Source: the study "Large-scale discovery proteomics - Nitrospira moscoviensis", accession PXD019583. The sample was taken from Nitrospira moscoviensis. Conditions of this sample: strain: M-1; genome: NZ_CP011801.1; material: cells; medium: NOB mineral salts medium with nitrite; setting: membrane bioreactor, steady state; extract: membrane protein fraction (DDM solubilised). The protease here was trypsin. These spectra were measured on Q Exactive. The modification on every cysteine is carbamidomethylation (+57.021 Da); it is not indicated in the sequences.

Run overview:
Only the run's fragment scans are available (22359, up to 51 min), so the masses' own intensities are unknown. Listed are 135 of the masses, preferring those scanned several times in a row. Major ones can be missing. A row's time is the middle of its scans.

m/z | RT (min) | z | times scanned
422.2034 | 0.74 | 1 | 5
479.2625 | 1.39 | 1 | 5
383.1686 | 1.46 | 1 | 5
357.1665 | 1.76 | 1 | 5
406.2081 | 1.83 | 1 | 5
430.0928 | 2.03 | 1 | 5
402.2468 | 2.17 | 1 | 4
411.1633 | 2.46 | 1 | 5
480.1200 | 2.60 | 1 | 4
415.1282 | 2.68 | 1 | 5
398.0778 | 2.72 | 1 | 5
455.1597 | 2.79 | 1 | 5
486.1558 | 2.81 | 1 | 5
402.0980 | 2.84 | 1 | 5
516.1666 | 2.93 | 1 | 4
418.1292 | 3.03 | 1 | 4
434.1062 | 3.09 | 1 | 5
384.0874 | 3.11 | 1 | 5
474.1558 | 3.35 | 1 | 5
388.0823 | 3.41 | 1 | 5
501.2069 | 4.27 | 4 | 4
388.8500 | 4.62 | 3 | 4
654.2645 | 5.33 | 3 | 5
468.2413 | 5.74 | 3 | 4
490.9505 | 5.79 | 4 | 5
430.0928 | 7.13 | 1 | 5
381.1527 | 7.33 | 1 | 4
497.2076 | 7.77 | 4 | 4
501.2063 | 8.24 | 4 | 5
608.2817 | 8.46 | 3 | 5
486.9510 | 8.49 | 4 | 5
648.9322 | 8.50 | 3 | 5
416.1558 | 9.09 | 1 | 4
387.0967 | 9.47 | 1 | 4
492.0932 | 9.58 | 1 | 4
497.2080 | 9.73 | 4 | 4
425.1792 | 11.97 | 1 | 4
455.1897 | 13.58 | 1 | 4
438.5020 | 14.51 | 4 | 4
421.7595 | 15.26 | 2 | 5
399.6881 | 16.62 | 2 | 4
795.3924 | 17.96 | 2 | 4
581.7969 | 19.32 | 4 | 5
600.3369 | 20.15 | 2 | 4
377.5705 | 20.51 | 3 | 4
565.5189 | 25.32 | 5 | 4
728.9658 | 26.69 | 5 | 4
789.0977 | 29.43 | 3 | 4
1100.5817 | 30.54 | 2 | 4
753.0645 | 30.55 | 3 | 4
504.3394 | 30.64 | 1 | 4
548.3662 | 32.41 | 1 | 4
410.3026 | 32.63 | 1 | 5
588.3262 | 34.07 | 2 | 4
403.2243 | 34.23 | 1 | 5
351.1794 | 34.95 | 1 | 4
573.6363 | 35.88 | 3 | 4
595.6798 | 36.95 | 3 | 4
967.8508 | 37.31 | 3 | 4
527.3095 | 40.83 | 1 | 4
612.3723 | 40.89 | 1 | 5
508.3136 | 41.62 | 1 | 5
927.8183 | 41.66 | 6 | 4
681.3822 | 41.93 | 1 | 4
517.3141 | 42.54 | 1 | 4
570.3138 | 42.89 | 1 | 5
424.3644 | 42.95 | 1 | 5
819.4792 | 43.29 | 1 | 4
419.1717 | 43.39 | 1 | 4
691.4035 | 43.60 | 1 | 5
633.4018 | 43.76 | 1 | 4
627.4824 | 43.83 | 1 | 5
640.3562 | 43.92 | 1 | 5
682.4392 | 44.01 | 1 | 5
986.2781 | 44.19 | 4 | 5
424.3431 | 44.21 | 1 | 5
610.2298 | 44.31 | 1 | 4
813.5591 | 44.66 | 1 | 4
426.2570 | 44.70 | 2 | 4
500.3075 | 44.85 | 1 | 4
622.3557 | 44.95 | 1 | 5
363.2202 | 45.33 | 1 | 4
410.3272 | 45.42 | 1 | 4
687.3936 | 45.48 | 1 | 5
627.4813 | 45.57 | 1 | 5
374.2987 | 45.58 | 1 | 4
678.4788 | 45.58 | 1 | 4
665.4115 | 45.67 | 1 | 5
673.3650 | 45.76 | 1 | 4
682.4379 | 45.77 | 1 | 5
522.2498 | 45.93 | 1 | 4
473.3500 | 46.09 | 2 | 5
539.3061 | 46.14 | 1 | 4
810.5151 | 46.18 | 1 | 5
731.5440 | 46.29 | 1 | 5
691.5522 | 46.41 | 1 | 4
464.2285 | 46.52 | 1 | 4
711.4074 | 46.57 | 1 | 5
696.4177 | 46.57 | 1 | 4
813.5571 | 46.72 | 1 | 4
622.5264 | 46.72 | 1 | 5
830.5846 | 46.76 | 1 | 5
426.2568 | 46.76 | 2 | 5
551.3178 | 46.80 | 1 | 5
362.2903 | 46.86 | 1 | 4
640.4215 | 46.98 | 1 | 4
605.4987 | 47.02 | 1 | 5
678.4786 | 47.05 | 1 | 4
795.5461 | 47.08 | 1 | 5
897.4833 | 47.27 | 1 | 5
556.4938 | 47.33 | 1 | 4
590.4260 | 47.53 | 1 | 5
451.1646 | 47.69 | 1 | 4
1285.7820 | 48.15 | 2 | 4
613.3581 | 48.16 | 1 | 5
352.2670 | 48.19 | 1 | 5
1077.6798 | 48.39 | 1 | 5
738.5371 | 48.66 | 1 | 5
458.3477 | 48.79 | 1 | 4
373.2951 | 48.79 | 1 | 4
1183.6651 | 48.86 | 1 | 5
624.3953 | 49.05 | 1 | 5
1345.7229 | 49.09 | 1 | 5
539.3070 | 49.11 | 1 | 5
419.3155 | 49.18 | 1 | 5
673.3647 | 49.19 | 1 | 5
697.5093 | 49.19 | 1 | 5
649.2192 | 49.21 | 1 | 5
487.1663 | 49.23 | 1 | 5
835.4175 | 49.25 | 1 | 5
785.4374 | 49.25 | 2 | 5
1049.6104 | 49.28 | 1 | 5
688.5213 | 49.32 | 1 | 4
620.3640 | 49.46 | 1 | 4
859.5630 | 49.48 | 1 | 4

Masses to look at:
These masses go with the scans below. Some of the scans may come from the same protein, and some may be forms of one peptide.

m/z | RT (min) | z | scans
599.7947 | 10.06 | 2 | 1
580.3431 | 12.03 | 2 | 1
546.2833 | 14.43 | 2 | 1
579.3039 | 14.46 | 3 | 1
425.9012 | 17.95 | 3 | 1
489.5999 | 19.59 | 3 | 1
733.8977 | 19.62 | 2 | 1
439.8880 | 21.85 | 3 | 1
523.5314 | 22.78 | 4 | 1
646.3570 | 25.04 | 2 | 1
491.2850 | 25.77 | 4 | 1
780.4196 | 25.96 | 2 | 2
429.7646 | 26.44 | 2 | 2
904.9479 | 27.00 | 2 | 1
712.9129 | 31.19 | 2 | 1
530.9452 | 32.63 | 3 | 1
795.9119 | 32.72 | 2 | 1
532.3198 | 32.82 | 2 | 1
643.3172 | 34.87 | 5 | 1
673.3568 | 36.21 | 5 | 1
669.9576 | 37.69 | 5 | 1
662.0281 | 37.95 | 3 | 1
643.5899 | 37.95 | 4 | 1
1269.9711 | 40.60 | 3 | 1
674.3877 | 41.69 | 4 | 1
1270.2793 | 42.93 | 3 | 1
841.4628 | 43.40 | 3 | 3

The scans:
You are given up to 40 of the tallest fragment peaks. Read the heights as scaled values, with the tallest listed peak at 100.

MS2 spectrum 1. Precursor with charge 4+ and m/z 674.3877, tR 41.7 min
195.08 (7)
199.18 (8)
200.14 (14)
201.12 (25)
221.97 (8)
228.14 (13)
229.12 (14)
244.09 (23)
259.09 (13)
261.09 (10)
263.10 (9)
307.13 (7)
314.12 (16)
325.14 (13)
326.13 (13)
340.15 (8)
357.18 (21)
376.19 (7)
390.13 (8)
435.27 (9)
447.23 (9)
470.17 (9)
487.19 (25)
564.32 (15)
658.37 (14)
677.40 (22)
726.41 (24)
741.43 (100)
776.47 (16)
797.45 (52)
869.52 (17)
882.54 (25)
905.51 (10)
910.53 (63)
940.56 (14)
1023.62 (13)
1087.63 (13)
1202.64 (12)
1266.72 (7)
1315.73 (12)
Assigned peaks: y6+ = 741.43; y7+ +K = 869.52; y8+ +A = 940.56; y9+ +F = 1087.63; y10+ +D = 1202.64; y11+ +L = 1315.73; y11++ = 658.37; b2+ +DL = 229.12; b6+ = 726.41; b7+ +A = 797.45; b8+ +I = 910.53; b9+ +L = 1023.62; b11+ +NE = 1266.72; a2+ = 201.12; a8+ = 882.54; int(AK) = 200.14; int(LN) = 228.14; int(NE) = 244.09; int(DF) = 263.10; int(LNE) = 357.18; int(LDF) = 376.19; int(LDFA) = 447.23
Match: DLIRVEAILNEILDFAKPLELNR - 0.99

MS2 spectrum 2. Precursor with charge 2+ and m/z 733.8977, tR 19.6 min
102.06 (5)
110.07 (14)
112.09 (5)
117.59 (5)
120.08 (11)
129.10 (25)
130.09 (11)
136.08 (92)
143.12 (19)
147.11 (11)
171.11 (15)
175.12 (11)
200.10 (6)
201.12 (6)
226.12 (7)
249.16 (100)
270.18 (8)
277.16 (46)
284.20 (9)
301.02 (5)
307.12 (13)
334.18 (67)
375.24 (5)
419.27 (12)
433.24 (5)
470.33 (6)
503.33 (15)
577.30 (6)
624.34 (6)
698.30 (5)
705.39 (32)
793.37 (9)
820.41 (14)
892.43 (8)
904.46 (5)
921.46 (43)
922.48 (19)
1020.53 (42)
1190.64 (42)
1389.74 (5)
Assigned peaks: y1+ +K = 147.11; y4+ +LSR = 503.33; y6+ +SD = 705.39; y7+ +D = 820.41; y8+ +T = 921.46; y9+ +V = 1020.53; y11+ +GI = 1190.64; b2+ +YI = 277.16; b3+ +G = 334.18; y1-H2O+ = 129.10; y1-NH3+ = 130.09; a2+ = 249.16; int(IG-CO) = 143.12; int(IG) = 171.11; int(VT) = 201.12; int(GIV) = 270.18; int(IGI) = 284.20; imm. R-NH3 = 112.09; imm. Y = 136.08
Match: YIGIVTDSDLSRK - 0.99

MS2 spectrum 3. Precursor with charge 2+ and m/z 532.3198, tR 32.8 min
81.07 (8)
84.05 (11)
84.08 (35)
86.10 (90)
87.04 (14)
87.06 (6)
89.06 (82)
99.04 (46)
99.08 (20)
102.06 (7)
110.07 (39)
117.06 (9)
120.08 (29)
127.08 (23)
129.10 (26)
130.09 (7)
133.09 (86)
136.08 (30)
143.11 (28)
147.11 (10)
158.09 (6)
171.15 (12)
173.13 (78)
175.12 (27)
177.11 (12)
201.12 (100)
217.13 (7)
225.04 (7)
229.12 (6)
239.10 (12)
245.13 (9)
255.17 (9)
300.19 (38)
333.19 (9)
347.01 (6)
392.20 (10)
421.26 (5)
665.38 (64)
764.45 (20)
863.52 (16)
Assigned peaks: y1+ +R = 175.12; y3+ +FV = 421.26; y5+ +PF = 665.38; y5++ = 333.19; y6+ +V = 764.45; y7+ +V = 863.52; b2+ +SL = 201.12; b3+ +V = 300.19; y1-NH3+ = 158.09; a2+ = 173.13; int(PF-CO) = 217.13; int(PF) = 245.13; int(PFF) = 392.20; imm. L/I = 86.10; imm. F = 120.08
Match: SLVVPFFVR - 0.99

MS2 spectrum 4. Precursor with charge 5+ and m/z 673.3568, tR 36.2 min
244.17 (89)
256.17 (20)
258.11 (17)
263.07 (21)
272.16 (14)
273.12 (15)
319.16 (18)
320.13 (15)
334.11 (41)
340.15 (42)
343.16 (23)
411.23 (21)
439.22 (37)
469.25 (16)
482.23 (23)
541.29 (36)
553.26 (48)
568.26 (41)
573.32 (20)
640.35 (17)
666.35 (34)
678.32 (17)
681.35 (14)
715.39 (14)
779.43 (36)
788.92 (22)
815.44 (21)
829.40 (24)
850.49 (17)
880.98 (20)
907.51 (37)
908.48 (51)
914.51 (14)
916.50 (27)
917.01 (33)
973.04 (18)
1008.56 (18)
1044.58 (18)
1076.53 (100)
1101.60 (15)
Assigned peaks: y5+ = 541.29; y6+ +V = 640.35; y8+ +PL = 850.49; y9+ +G = 907.51; y13++ = 715.39; y14++ +F = 788.92; y16++ +AI = 880.98; y17++ +A = 916.50; y18++ +L = 973.04; y19++ +A = 1008.56; y21++ +DA = 1101.60; b8+ = 829.40; int(AAL) = 256.17; int(DAA) = 258.11; int(SAL) = 272.16; int(NSA) = 273.12; int(AM[Oxidation]D) = 334.11; int(LND) = 343.16; y17++ isotope = 917.01
Match: TLNSALNDLAM[Oxidation]DAALAAIFHQEKGPLVGHTAR picked at isotope +1 - 0.90

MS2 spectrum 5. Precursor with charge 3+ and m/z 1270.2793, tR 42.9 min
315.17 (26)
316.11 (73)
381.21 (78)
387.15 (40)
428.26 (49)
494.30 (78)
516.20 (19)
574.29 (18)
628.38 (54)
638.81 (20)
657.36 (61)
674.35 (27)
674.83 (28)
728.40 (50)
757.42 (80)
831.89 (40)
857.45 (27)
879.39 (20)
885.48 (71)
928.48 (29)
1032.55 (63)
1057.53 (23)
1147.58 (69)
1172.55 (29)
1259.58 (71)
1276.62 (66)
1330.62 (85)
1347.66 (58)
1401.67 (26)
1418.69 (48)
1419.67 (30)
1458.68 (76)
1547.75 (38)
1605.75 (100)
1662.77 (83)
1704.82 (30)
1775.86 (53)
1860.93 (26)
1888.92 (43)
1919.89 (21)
Assigned peaks: y3+ +YAK = 381.21; y4+ +L = 494.30; y5+ +Y = 657.36; y6+ +A = 728.40; y7+ +E = 857.45; y8+ +A = 928.48; y9+ +E = 1057.53; y10+ +D = 1172.55; y11+ +S = 1259.58; y12+ +A = 1330.62; y13+ +A = 1401.67; y14+ +G = 1458.68; y15+ +F = 1605.75; y16+ +V = 1704.82; y18+ +SQ = 1919.89; b4+ = 428.26; b6+ +SL = 628.38; b7+ +E = 757.42; b8+ +Q = 885.48; b9+ +F = 1032.55; b10+ +D = 1147.58; b10++ = 574.29; b11+ +E = 1276.62; b11++ = 638.81; b12+ +A = 1347.66; b13+ +A = 1418.69; b14+ +E = 1547.75; b15+ +D = 1662.77; b15++ = 831.89; b16+ +L = 1775.86; b17+ +I = 1888.92; int(SQV) = 315.17; int(DEA) = 316.11; int(DEAA) = 387.15
Match: RATVSLEQFDEAAEDLISQVFGAASDEAEAYLYAK picked at isotope +1 - 0.90 / RATVSLEQFDEAAEDLISQ[Deamidated]VFGAASDEAEAYLYAK - 0.10

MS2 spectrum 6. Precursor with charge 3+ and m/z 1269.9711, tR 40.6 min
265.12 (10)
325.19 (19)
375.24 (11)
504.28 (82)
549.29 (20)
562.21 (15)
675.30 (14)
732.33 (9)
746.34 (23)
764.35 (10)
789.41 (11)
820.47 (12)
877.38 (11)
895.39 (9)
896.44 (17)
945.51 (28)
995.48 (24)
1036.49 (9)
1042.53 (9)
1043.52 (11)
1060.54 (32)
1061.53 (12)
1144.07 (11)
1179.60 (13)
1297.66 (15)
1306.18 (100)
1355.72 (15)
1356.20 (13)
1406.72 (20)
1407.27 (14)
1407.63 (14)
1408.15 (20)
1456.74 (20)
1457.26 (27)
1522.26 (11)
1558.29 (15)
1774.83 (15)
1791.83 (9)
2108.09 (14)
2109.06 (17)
Assigned peaks: y3+ +LSR = 375.24; y4+ +E = 504.28; y7+ +VAD = 789.41; y8+ +R = 945.51; y9+ +D = 1060.54; y15++ = 896.44; y19++ = 1144.07; y20++ +A = 1179.60; y23++ +PGV = 1306.18; y24++ +V = 1355.72; y26++ +TT = 1456.74; y27++ +M = 1522.26; b2+ +TY = 265.12; b7+ = 764.35; b8+ +M = 895.39; y9-H2O+ = 1042.53; y9-NH3+ = 1043.52; y15-NH3+ = 1774.83; y23-NH3++ = 1297.66; b5-H2O+ = 562.21; b6-H2O+ = 675.30; b7-H2O+ = 746.34; b8-H2O+ = 877.38; int(PGVA) = 325.19
Match: TYEGELAMTTVPGVAPVLWPFSVWDDRVADELSR picked at isotope +1 - 0.90

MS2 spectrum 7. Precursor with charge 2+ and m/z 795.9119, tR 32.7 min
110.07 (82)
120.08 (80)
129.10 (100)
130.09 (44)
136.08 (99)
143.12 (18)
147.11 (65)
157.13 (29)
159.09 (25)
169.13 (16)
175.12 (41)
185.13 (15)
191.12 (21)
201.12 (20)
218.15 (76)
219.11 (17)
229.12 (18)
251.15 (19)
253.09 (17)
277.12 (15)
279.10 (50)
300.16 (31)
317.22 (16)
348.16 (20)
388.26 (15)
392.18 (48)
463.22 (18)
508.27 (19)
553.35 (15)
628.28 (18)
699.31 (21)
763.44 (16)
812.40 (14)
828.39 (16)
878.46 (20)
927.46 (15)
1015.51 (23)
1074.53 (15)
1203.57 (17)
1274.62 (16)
Assigned peaks: y1+ +K = 147.11; y2+ +A = 218.15; y3+ +V = 317.22; y4+ +A = 388.26; y7+ +VFE = 763.44; y8+ +D = 878.46; y9+ +H = 1015.51; y9++ = 508.27; b2+ +YD = 279.10; b3+ +L = 392.18; b4+ +A = 463.22; b7+ +LHD = 828.39; b8+ +V = 927.46; b9+ +F = 1074.53; b10+ +E = 1203.57; b11+ +A = 1274.62; y1-H2O+ = 129.10; y1-NH3+ = 130.09; y2-NH3+ = 201.12; int(LA-CO) = 157.13; int(LA) = 185.13; int(DL) = 229.12; int(LH) = 251.15; int(HD) = 253.09; int(FE) = 277.12; int(DLA) = 300.16; int(FEA) = 348.16; imm. H = 110.07; imm. F = 120.08; imm. Y = 136.08
Match: YDLALHDVFEAVAK - 0.99

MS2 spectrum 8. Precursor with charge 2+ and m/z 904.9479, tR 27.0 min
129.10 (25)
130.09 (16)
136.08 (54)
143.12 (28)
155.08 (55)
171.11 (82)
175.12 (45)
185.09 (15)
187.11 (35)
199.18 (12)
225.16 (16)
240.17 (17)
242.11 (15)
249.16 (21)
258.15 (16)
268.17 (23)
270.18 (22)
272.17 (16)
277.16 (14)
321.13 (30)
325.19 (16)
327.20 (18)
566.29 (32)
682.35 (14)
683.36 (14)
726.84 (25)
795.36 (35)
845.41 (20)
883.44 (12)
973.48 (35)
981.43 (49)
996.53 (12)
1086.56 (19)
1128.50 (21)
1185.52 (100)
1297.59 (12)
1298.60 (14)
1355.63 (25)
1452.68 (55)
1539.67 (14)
Assigned peaks: y1+ +R = 175.12; y4+ +EYV = 566.29; y7+ +GGD = 795.36; y9+ +GE = 981.43; y10+ +F = 1128.50; y11+ +G = 1185.52; y12+ +I = 1298.60; y13+ +G = 1355.63; y14+ +P = 1452.68; y14++ = 726.84; b2+ +VA = 171.11; b3+ +V = 270.18; a2+ = 143.12; int(PG) = 155.08; int(SP) = 185.09; int(VS) = 187.11; int(SPG) = 242.11; int(AVS) = 258.15; int(PGI) = 268.17; int(PGIG) = 325.19; imm. Y = 136.08
Match: VAVSPGIGFGEGGDEYVR - 0.99

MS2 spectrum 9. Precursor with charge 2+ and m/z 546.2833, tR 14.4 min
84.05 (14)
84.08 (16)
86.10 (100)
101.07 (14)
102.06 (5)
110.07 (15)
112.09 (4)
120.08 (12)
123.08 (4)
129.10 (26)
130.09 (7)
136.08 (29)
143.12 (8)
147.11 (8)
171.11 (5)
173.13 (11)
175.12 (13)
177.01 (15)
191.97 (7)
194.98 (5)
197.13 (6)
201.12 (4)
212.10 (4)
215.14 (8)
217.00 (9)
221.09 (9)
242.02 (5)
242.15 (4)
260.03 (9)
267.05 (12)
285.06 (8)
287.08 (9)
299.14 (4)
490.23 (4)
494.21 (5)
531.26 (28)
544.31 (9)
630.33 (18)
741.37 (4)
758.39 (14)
Assigned peaks: y1+ +R = 175.12; y5+ = 531.26; y6+ +V = 630.33; y7+ +Q = 758.39; b2+ +YG = 221.09; y7-NH3+ = 741.37; int(GI-CO) = 143.12; int(GI) = 171.11; int(IQ) = 242.15; imm. Q-NH3 = 84.05; imm. L/I = 86.10; imm. Q = 101.07; imm. R-NH3 = 112.09; imm. Y = 136.08
Match: YGIQVGGQNR - 0.99

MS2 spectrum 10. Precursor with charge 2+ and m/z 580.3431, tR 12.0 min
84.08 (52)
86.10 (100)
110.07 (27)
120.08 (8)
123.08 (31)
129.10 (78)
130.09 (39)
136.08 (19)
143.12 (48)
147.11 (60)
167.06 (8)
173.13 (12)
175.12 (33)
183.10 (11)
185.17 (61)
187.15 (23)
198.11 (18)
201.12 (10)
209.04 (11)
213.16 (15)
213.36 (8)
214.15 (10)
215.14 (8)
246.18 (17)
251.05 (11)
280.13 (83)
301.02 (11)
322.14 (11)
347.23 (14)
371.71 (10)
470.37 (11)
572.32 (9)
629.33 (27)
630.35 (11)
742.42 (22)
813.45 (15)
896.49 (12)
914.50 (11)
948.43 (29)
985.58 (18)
Assigned peaks: y1+ +K = 147.11; y2+ +V = 246.18; y3+ +T = 347.23; b6+ = 572.32; b7+ +G = 629.33; b8+ +L = 742.42; b8++ = 371.71; b9+ +A = 813.45; b10+ +T = 914.50; y1-H2O+ = 129.10; y1-NH3+ = 130.09; y11-H2O+ = 985.58; b10-H2O+ = 896.49; imm. K-NH3 = 84.08; imm. L/I = 86.10
Match: RSGTGLGLATVK - 0.99

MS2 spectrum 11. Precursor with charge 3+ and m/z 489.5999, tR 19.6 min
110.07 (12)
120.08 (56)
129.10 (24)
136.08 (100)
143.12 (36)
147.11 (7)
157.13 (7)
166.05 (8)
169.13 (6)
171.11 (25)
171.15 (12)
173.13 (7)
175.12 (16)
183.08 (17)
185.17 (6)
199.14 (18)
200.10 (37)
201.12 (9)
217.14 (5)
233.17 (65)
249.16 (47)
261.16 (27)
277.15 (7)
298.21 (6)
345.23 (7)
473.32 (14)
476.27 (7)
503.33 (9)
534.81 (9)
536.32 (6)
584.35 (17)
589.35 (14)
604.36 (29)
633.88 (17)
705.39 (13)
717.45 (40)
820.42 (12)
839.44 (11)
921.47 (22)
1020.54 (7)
Same neutral mass as scan 2, at another charge and at about the same time. The peaks in common include scan 2's b2+, y1+, y4+, y6+, y7+, y8+ and y9+.
Assigned peaks: y1+ +K = 147.11; y4+ +LSR = 503.33; y6+ +SD = 705.39; y7+ +D = 820.42; y8+ +T = 921.47; y9+ +V = 1020.54; b2+ +YI = 277.15; y1-H2O+ = 129.10; a2+ = 249.16; imm. Y = 136.08
Match: YIGIVTDSDLSRK - 0.99

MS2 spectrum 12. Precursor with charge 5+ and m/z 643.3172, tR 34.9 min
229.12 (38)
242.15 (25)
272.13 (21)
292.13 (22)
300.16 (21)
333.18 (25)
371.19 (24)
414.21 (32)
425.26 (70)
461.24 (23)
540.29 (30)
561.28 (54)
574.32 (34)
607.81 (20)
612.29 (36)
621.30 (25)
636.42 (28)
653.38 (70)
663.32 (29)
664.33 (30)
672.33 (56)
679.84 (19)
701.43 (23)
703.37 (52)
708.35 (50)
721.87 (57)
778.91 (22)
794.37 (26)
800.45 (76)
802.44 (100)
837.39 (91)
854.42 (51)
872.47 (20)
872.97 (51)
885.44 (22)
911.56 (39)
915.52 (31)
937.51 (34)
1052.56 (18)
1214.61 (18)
Assigned peaks: y3+ +LHR = 425.26; y4+ +D = 540.29; y5+ +L = 653.38; y6+ +F = 800.45; y7+ +H = 937.51; y9+ +YN = 1214.61; y9++ = 607.81; y10++ +E = 672.33; y11++ +V = 721.87; b4+ = 414.21; b5+ +F = 561.28; b6+ +F = 708.35; b7+ +E = 837.39; b10++ +KEE = 612.29; y10-H2O++ = 663.32; int(VE) = 229.12; int(AEA) = 272.13
Match: RGEAFFEKEEYAEALVEYNHFLDLHR - 0.99

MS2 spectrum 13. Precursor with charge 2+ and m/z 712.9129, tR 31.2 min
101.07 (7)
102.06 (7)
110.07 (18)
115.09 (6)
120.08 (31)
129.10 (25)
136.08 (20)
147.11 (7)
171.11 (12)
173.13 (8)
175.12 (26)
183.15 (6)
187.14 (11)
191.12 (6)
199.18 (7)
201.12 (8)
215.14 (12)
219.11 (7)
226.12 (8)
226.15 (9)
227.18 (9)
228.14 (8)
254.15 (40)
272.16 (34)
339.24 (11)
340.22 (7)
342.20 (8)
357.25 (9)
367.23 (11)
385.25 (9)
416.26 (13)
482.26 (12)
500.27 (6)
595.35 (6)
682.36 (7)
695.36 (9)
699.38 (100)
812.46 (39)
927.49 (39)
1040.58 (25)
Assigned peaks: y1+ +R = 175.12; y4+ +GLA = 416.26; y7+ +PGE = 699.38; y8+ +I = 812.46; y9+ +D = 927.49; y10+ +L = 1040.58; b2+ +IG = 171.11; b3+ +T = 272.16; b4+ +L = 385.25; b3-H2O+ = 254.15; b4-H2O+ = 367.23; b6-H2O+ = 595.35; a4+ = 357.25; int(TL-CO) = 187.14; int(LL-CO) = 199.18; int(TL) = 215.14; int(LL) = 227.18; int(LLD) = 342.20; imm. E = 102.06
Match: IGTLLDIPGEGLAR - 0.99

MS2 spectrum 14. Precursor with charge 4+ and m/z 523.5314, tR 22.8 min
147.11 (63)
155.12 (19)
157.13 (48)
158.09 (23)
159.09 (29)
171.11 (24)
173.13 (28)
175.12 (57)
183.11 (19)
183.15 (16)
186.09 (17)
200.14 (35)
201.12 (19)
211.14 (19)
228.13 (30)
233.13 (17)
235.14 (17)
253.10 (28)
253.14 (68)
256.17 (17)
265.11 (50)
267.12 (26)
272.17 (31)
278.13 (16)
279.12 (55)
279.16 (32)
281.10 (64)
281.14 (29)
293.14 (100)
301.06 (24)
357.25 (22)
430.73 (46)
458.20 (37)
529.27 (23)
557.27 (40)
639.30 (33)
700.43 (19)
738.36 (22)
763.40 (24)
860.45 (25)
Assigned peaks: y1+ +K = 147.11; b4+ = 458.20; b5+ +V = 557.27; y3-NH3+ = 357.25; a5+ = 529.27
Match: ADRDVPYGVVVQVM[Oxidation]DGVKK - 0.60

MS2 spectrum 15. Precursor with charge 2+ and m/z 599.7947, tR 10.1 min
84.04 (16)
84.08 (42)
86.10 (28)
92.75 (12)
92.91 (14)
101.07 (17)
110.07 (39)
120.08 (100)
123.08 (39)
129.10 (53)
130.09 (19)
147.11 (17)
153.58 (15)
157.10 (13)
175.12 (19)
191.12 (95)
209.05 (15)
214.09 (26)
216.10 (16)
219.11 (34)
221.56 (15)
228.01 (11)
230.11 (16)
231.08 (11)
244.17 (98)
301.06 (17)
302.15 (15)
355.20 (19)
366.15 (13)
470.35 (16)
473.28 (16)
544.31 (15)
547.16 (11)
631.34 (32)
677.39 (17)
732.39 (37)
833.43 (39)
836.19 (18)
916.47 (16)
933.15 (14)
Assigned peaks: y1+ +K = 147.11; y2+ +P = 244.17; y4+ +TQ = 473.28; y5+ +A = 544.31; y6+ +S = 631.34; y7+ +T = 732.39; y8+ +T = 833.43; b2+ +AF = 219.11; b3+ +M[Oxidation] = 366.15; y1-H2O+ = 129.10; y1-NH3+ = 130.09; y3-NH3+ = 355.20; y9-CH4SO+ = 916.47; b3-CH4SO+ = 302.15; a2+ = 191.12; int(TQ) = 230.11; imm. Q-NH3 = 84.04; imm. K-NH3 = 84.08; imm. Q = 101.07; imm. F = 120.08
Match: AFM[Oxidation]TTSATQPK - 0.99

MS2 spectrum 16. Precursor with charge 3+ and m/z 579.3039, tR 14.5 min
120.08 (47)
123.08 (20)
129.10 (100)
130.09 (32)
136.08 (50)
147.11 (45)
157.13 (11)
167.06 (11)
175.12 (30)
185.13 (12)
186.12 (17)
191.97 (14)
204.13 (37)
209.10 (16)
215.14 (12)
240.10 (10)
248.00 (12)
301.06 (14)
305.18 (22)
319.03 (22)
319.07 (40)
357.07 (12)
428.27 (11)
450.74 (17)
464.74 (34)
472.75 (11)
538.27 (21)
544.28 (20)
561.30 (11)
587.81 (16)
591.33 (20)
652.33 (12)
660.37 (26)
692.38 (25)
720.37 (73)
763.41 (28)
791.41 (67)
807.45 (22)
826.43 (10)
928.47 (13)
Assigned peaks: y1+ +K = 147.11; y2+ +G = 204.13; y3+ +T = 305.18; y5+ +QQ = 561.30; y6+ +V = 660.37; y7+ +F = 807.45; y8++ +H = 472.75; b4+ = 428.27; b5+ +Y = 591.33; b6+ +E = 720.37; b7+ +A = 791.41; b8+ +H = 928.47; b8++ = 464.74; b9++ +F = 538.27; b10++ +V = 587.81; y1-H2O+ = 129.10; y1-NH3+ = 130.09; y2-H2O+ = 186.12; y5-NH3+ = 544.28; a6+ = 692.38; a7+ = 763.41; int(AH) = 209.10; int(TI) = 215.14; imm. F = 120.08; imm. Y = 136.08
Match: RGTIYEAHFVQQTGK picked at isotope +1 - 0.99

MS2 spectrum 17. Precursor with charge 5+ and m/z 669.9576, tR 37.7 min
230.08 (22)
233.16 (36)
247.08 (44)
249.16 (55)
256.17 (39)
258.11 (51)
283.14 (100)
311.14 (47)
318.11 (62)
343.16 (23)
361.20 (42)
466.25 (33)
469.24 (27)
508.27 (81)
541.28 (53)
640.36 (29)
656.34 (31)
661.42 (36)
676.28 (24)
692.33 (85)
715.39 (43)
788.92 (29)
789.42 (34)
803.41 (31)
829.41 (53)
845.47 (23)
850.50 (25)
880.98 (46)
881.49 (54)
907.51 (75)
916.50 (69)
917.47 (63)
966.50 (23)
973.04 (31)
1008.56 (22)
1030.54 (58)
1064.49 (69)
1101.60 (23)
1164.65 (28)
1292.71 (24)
Assigned peaks: y5+ = 541.28; y6+ +V = 640.36; y8+ +PL = 850.50; y9+ +G = 907.51; y11+ +EK = 1164.65; y12+ +Q = 1292.71; y13++ +H = 715.39; y14++ +F = 788.92; y15++ +I = 845.47; y16++ +A = 880.98; y17++ +A = 916.50; y18++ +L = 973.04; y19++ +A = 1008.56; y21++ +DA = 1101.60; b8+ = 829.41; y4-H2O+ = 466.25; b5-H2O+ = 469.24; int(AAL) = 256.17; int(DAA) = 258.11; int(AMD) = 318.11; int(LND) = 343.16; y14++ isotope = 789.42; y16++ isotope = 881.49
Match: TLNSALNDLAMDAALAAIFHQEKGPLVGHTAR - 0.90

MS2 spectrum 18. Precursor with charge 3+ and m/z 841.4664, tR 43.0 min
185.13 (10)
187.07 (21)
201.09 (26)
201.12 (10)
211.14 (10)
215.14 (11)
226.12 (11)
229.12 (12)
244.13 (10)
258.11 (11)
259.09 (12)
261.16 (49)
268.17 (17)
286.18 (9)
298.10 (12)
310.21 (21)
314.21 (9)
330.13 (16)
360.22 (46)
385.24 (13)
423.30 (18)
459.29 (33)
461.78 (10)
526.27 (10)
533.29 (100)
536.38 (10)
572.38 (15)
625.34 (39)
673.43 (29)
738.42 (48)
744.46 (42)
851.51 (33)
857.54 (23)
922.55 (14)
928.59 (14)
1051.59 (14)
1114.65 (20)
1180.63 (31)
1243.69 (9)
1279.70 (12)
Assigned peaks: -
Match: no confident match

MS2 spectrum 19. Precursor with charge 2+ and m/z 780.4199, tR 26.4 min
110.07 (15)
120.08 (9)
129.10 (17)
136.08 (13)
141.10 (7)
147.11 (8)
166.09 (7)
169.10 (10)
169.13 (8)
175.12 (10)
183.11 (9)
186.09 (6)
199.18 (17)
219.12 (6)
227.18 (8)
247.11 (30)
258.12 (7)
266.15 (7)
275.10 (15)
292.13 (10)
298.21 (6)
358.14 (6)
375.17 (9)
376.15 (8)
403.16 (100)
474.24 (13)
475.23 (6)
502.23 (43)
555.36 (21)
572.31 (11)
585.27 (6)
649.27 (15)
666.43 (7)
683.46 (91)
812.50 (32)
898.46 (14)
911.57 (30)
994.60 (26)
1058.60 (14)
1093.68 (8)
Assigned peaks: y1+ +K = 147.11; y6+ = 683.46; y7+ +E = 812.50; y8+ +V = 911.57; y9+ +M[Oxidation] = 1058.60; b2+ +[Gln->pyro-Glu]-QY = 275.10; b3+ +Q = 403.16; b4+ +V = 502.23; b5+ +M[Oxidation] = 649.27; y1-H2O+ = 129.10; y6-NH3+ = 666.43; y9-CH4SO+ = 994.60; y10-CH4SO+ = 1093.68; b5-CH4SO+ = 585.27; a2+ = 247.11; a3+ = 375.17; a4+ = 474.24; int(LL-CO) = 199.18; int(LL) = 227.18; int(YQ) = 292.13; int(M[Oxidation]VE-H2O) = 358.14; int(M[Oxidation]VE) = 376.15; imm. Y = 136.08
Match: [Gln->pyro-Glu]-QYQVM[Oxidation]VEPGLLRK - 0.99

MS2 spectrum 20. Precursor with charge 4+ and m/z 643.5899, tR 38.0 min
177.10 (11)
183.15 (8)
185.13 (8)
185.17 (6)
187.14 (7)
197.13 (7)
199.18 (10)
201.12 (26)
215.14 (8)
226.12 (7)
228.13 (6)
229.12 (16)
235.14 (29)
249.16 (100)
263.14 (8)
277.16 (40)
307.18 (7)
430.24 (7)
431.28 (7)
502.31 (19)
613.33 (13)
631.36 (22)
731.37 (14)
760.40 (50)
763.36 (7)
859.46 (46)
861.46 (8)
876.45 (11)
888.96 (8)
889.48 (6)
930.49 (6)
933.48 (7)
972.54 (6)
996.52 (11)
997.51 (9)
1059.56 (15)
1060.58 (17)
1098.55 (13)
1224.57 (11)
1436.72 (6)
Assigned peaks: y3+ +QRK = 431.28; y4+ +A = 502.31; y5+ +E = 631.36; y6+ +E = 760.40; y7+ +V = 859.46; y7++ = 430.24; y8+ +I = 972.54; y9+ +S = 1059.56; y15++ = 888.96; y17++ +NT = 996.52; y19++ +GF = 1098.55; b2+ +IY = 277.16; y5-H2O++ = 307.18; y16-H2O++ = 930.49; a2+ = 249.16; int(SI) = 201.12; int(DI) = 229.12; int(YV-CO) = 235.14; int(YV) = 263.14
Match: IYVGFNTFGRDIESIVEEAQRK - 0.99

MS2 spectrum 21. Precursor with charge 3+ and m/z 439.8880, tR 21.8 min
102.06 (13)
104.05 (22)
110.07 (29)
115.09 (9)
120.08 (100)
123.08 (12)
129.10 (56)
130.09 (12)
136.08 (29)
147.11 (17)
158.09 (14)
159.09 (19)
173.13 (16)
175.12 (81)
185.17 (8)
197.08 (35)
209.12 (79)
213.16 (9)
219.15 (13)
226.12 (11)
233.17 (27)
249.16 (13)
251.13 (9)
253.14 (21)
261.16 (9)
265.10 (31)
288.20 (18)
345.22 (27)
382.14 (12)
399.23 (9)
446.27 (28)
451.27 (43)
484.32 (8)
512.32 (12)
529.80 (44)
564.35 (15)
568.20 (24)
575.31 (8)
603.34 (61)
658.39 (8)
Assigned peaks: y1+ +R = 175.12; y2+ +L = 288.20; y3+ +Y = 451.27; y4+ +L = 564.35; b3+ +DEH = 382.14; b5+ +AD = 568.20; y1-NH3+ = 158.09; imm. E = 102.06; imm. H = 110.07; imm. Y = 136.08
Match: DEHADVSLYLR - 0.99

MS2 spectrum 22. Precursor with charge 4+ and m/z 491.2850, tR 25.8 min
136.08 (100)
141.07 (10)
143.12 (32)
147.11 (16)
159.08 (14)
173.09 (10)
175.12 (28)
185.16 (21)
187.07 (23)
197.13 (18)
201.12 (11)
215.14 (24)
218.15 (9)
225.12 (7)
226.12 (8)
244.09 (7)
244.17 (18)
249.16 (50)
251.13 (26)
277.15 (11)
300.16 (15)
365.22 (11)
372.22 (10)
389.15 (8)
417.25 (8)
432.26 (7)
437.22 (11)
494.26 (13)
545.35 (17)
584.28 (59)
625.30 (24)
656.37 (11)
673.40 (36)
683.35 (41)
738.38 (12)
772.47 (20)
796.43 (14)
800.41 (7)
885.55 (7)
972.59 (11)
Assigned peaks: y1+ +K = 147.11; y3+ +ER = 432.26; y4+ +L = 545.35; y5+ +Q = 673.40; y6+ +V = 772.47; y7+ +L = 885.55; y8+ +S = 972.59; b2+ +LY = 277.15; y5-NH3+ = 656.37; b3-H2O+ = 372.22; a2+ = 249.16; imm. Y = 136.08
Match: LYLDKDQISLVQLERK picked at isotope +1 - 0.99

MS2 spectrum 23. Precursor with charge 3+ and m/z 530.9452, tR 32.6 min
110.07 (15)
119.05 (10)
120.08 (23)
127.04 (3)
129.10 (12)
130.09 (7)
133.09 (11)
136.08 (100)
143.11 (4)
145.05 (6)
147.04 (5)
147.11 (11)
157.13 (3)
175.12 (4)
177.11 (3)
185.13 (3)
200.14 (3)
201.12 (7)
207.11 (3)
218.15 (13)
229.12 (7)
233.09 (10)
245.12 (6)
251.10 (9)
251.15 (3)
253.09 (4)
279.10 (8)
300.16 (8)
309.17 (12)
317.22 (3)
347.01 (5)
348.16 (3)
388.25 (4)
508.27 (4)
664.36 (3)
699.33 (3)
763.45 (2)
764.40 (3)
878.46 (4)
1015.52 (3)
The same neutral mass as scan 7, in a different charge state and at about the same time. Shared peaks include that scan's y1+, y2+, y3+, y4+, y7+, y8+, y9+ and y9++.
Assigned peaks: y1+ +K = 147.11; y2+ +A = 218.15; y3+ +V = 317.22; y4+ +A = 388.25; y6+ +FE = 664.36; y7+ +V = 763.45; y8+ +D = 878.46; y9+ +H = 1015.52; y9++ = 508.27; b2+ +YD = 279.10; y1-H2O+ = 129.10; y1-NH3+ = 130.09; y2-H2O+ = 200.14; y2-NH3+ = 201.12; a2+ = 251.10; int(LA-CO) = 157.13; int(LA) = 185.13; int(DL) = 229.12; int(LH) = 251.15; int(HD) = 253.09; int(DLA) = 300.16; imm. H = 110.07; imm. F = 120.08; imm. Y = 136.08
Match: YDLALHDVFEAVAK - 0.99

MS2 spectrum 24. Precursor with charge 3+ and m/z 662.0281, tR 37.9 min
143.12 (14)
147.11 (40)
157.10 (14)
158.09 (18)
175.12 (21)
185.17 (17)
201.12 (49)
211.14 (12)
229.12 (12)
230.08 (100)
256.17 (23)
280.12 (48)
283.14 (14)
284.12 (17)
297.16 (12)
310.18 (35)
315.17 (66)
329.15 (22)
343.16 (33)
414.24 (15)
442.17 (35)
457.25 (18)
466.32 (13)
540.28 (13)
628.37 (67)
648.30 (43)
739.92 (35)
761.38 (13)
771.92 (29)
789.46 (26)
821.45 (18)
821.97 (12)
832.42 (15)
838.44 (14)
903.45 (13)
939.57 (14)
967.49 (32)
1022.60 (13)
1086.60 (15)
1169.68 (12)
Assigned peaks: y1+ +K = 147.11; y2+ +Y = 310.18; y3+ +F = 457.25; y13++ = 771.92; y14++ +V = 821.45; b3+ +GGD = 230.08; b4+ +I = 343.16; y4-CH4SO+ = 540.28; y13-CH4SO++ = 739.92; y14-CH4SO++ = 789.46; a4+ = 315.17; int(VGV) = 256.17
Match: GGDIVGVVSVRDLLM[Oxidation]FYK - 0.90

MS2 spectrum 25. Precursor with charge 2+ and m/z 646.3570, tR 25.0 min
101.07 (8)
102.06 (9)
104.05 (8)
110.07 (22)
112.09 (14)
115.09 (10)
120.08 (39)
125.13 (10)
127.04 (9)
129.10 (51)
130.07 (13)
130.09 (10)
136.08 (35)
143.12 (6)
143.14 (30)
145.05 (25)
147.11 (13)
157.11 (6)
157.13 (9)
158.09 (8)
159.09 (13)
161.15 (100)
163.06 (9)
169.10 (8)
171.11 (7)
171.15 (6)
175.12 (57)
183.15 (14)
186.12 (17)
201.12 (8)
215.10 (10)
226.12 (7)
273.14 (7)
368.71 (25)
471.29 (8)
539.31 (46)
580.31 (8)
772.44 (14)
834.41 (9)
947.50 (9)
Assigned peaks: y1+ +R = 175.12; y4+ +YIE = 580.31; y5++ +R = 368.71; y8++ +ILD = 539.31; b2+ +VD = 215.10; y1-H2O+ = 157.11; y1-NH3+ = 158.09; y6-NH3+ = 834.41; y7-NH3+ = 947.50; imm. E = 102.06; imm. R-NH3 = 112.09; imm. Y = 136.08
Match: VDILDRYIER - 0.90

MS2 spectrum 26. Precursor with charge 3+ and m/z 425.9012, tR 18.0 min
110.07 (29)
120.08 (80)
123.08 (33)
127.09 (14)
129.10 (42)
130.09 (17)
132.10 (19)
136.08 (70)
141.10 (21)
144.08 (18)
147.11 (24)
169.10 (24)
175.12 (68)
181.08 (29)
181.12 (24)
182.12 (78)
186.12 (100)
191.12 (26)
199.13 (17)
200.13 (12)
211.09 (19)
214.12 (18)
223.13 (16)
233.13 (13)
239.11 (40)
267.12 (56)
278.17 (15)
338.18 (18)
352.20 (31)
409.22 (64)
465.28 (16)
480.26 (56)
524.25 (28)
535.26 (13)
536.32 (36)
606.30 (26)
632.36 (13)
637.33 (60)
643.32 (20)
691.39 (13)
Assigned peaks: y1+ +R = 175.12; y2+ +Y = 338.18; y3+ +A = 409.22; y4+ +A = 480.26; y5+ +Y = 643.32; b2+ +TH = 239.11; b3+ +I = 352.20; b4+ +L = 465.28; b5+ +A = 536.32; imm. H = 110.07; imm. Y = 136.08
Match: THILAPYAAYR - 0.99

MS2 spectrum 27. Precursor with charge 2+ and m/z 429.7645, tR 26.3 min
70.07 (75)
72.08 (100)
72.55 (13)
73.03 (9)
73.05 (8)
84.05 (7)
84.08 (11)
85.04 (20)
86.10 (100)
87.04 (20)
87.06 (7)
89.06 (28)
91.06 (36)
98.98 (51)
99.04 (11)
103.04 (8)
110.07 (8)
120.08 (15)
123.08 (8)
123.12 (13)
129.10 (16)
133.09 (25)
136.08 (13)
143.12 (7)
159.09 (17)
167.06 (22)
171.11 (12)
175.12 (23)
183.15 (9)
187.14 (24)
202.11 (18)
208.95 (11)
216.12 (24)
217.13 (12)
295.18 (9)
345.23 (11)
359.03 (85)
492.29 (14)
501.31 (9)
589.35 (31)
Assigned peaks: y1+ +R = 175.12; y3+ +LG = 345.23; y4+ +F = 492.29; y5+ +P = 589.35; y5++ = 295.18; b2+ +LG = 171.11; a2+ = 143.12; imm. P = 70.07; imm. V = 72.08; imm. L/I = 86.10; imm. F = 120.08
Match: LGVPFLGR - 0.98

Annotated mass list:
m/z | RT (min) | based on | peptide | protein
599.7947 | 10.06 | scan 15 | AFM[Oxidation]TTSATQPK | histidine kinase (A0A0K2G7U8)
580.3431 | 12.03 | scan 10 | RSGTGLGLATVK | histidine kinase (A0A0K2G7U8)
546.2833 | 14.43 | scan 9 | YGIQVGGQNR | proC
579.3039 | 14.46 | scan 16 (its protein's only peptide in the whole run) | RGTIYEAHFVQQTGK picked at isotope +1 | Lipoprotein (A0A0K2G9A4) (rests on one peptide)
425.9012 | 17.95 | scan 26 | THILAPYAAYR | Outer membrane lipoprotein BamD-like domain-containing protein (A0A0K2G847)
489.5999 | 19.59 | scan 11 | YIGIVTDSDLSRK | CBS domain-containing protein (A0A0K2G9R5)
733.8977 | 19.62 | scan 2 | YIGIVTDSDLSRK | CBS domain-containing protein (A0A0K2G9R5)
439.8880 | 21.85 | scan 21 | DEHADVSLYLR | exbD
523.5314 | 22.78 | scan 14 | ADRDVPYGVVVQVM[Oxidation]DGVKK (uncertain) | exbD, if the peptide is right
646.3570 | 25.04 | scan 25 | VDILDRYIER | CBS domain-containing protein (A0A0K2G9R5)
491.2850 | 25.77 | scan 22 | LYLDKDQISLVQLERK picked at isotope +1 | exbD
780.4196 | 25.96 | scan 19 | [Gln->pyro-Glu]-QYQVM[Oxidation]VEPGLLRK | czcA
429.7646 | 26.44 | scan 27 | LGVPFLGR | mrp
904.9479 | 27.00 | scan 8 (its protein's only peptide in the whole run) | VAVSPGIGFGEGGDEYVR | yfdZ (rests on one peptide)
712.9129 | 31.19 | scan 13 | IGTLLDIPGEGLAR | Putative ATPase, AAA family (A0A0K2G8G9)
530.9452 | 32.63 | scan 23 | YDLALHDVFEAVAK | czcA
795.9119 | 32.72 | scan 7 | YDLALHDVFEAVAK | czcA
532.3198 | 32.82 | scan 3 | SLVVPFFVR | histidine kinase (A0A0K2G7U8)
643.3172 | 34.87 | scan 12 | RGEAFFEKEEYAEALVEYNHFLDLHR | Outer membrane lipoprotein BamD-like domain-containing protein (A0A0K2G847)
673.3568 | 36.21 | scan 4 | TLNSALNDLAM[Oxidation]DAALAAIFHQEKGPLVGHTAR picked at isotope +1 | histidine kinase (A0A0K2G7U8)
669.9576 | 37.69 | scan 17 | TLNSALNDLAMDAALAAIFHQEKGPLVGHTAR | histidine kinase (A0A0K2G7U8)
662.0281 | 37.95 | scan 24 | GGDIVGVVSVRDLLM[Oxidation]FYK | CBS domain-containing protein (A0A0K2GB32)
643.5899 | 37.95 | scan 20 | IYVGFNTFGRDIESIVEEAQRK | czcA
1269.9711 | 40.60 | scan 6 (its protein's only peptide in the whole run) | TYEGELAMTTVPGVAPVLWPFSVWDDRVADELSR picked at isotope +1 | 6-phosphogluconate dehydrogenase (A0A0K2GJS0) (rests on one peptide)
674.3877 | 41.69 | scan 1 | DLIRVEAILNEILDFAKPLELNR | histidine kinase (A0A0K2G7U8)
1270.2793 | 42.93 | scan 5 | RATVSLEQFDEAAEDLISQVFGAASDEAEAYLYAK picked at isotope +1 | CBS domain-containing protein (A0A0K2G9R5)
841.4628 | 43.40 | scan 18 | unknown | -

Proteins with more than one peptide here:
- Scans 1, 3, 4, 10, 15 and 17: 5 peptides of histidine kinase (NITMOv2_0569, A0A0K2G7U8). These scans cover residues 20-30, 40-71, 306-314, 437-459 and 568-579 of its 627 residues.
- Scans 2, 5, 11 and 25: 3 peptides of CBS domain-containing protein (NITMOv2_1283, A0A0K2G9R5). These scans cover residues 40-49, 65-99 and 201-213 of its 283 residues.
- Scans 7, 19, 20 and 23: 3 peptides of Cation efflux system protein CzcA (czcA, A0A0K2GDU9). These scans cover residues 193-219 and 822-843 of its 1055 residues.
- Scans 12 and 26: 2 peptides of Outer membrane lipoprotein BamD-like domain-containing protein (NITMOv2_0710, A0A0K2G847). These scans cover residues 59-95 of its 300 residues.
- Scans 21 and 22: 2 peptides of Biopolymer transport protein ExbD (exbD, A0A0K2GGM3). These scans cover residues 69-84 and 90-100 of its 147 residues. Scan 14 may belong here too.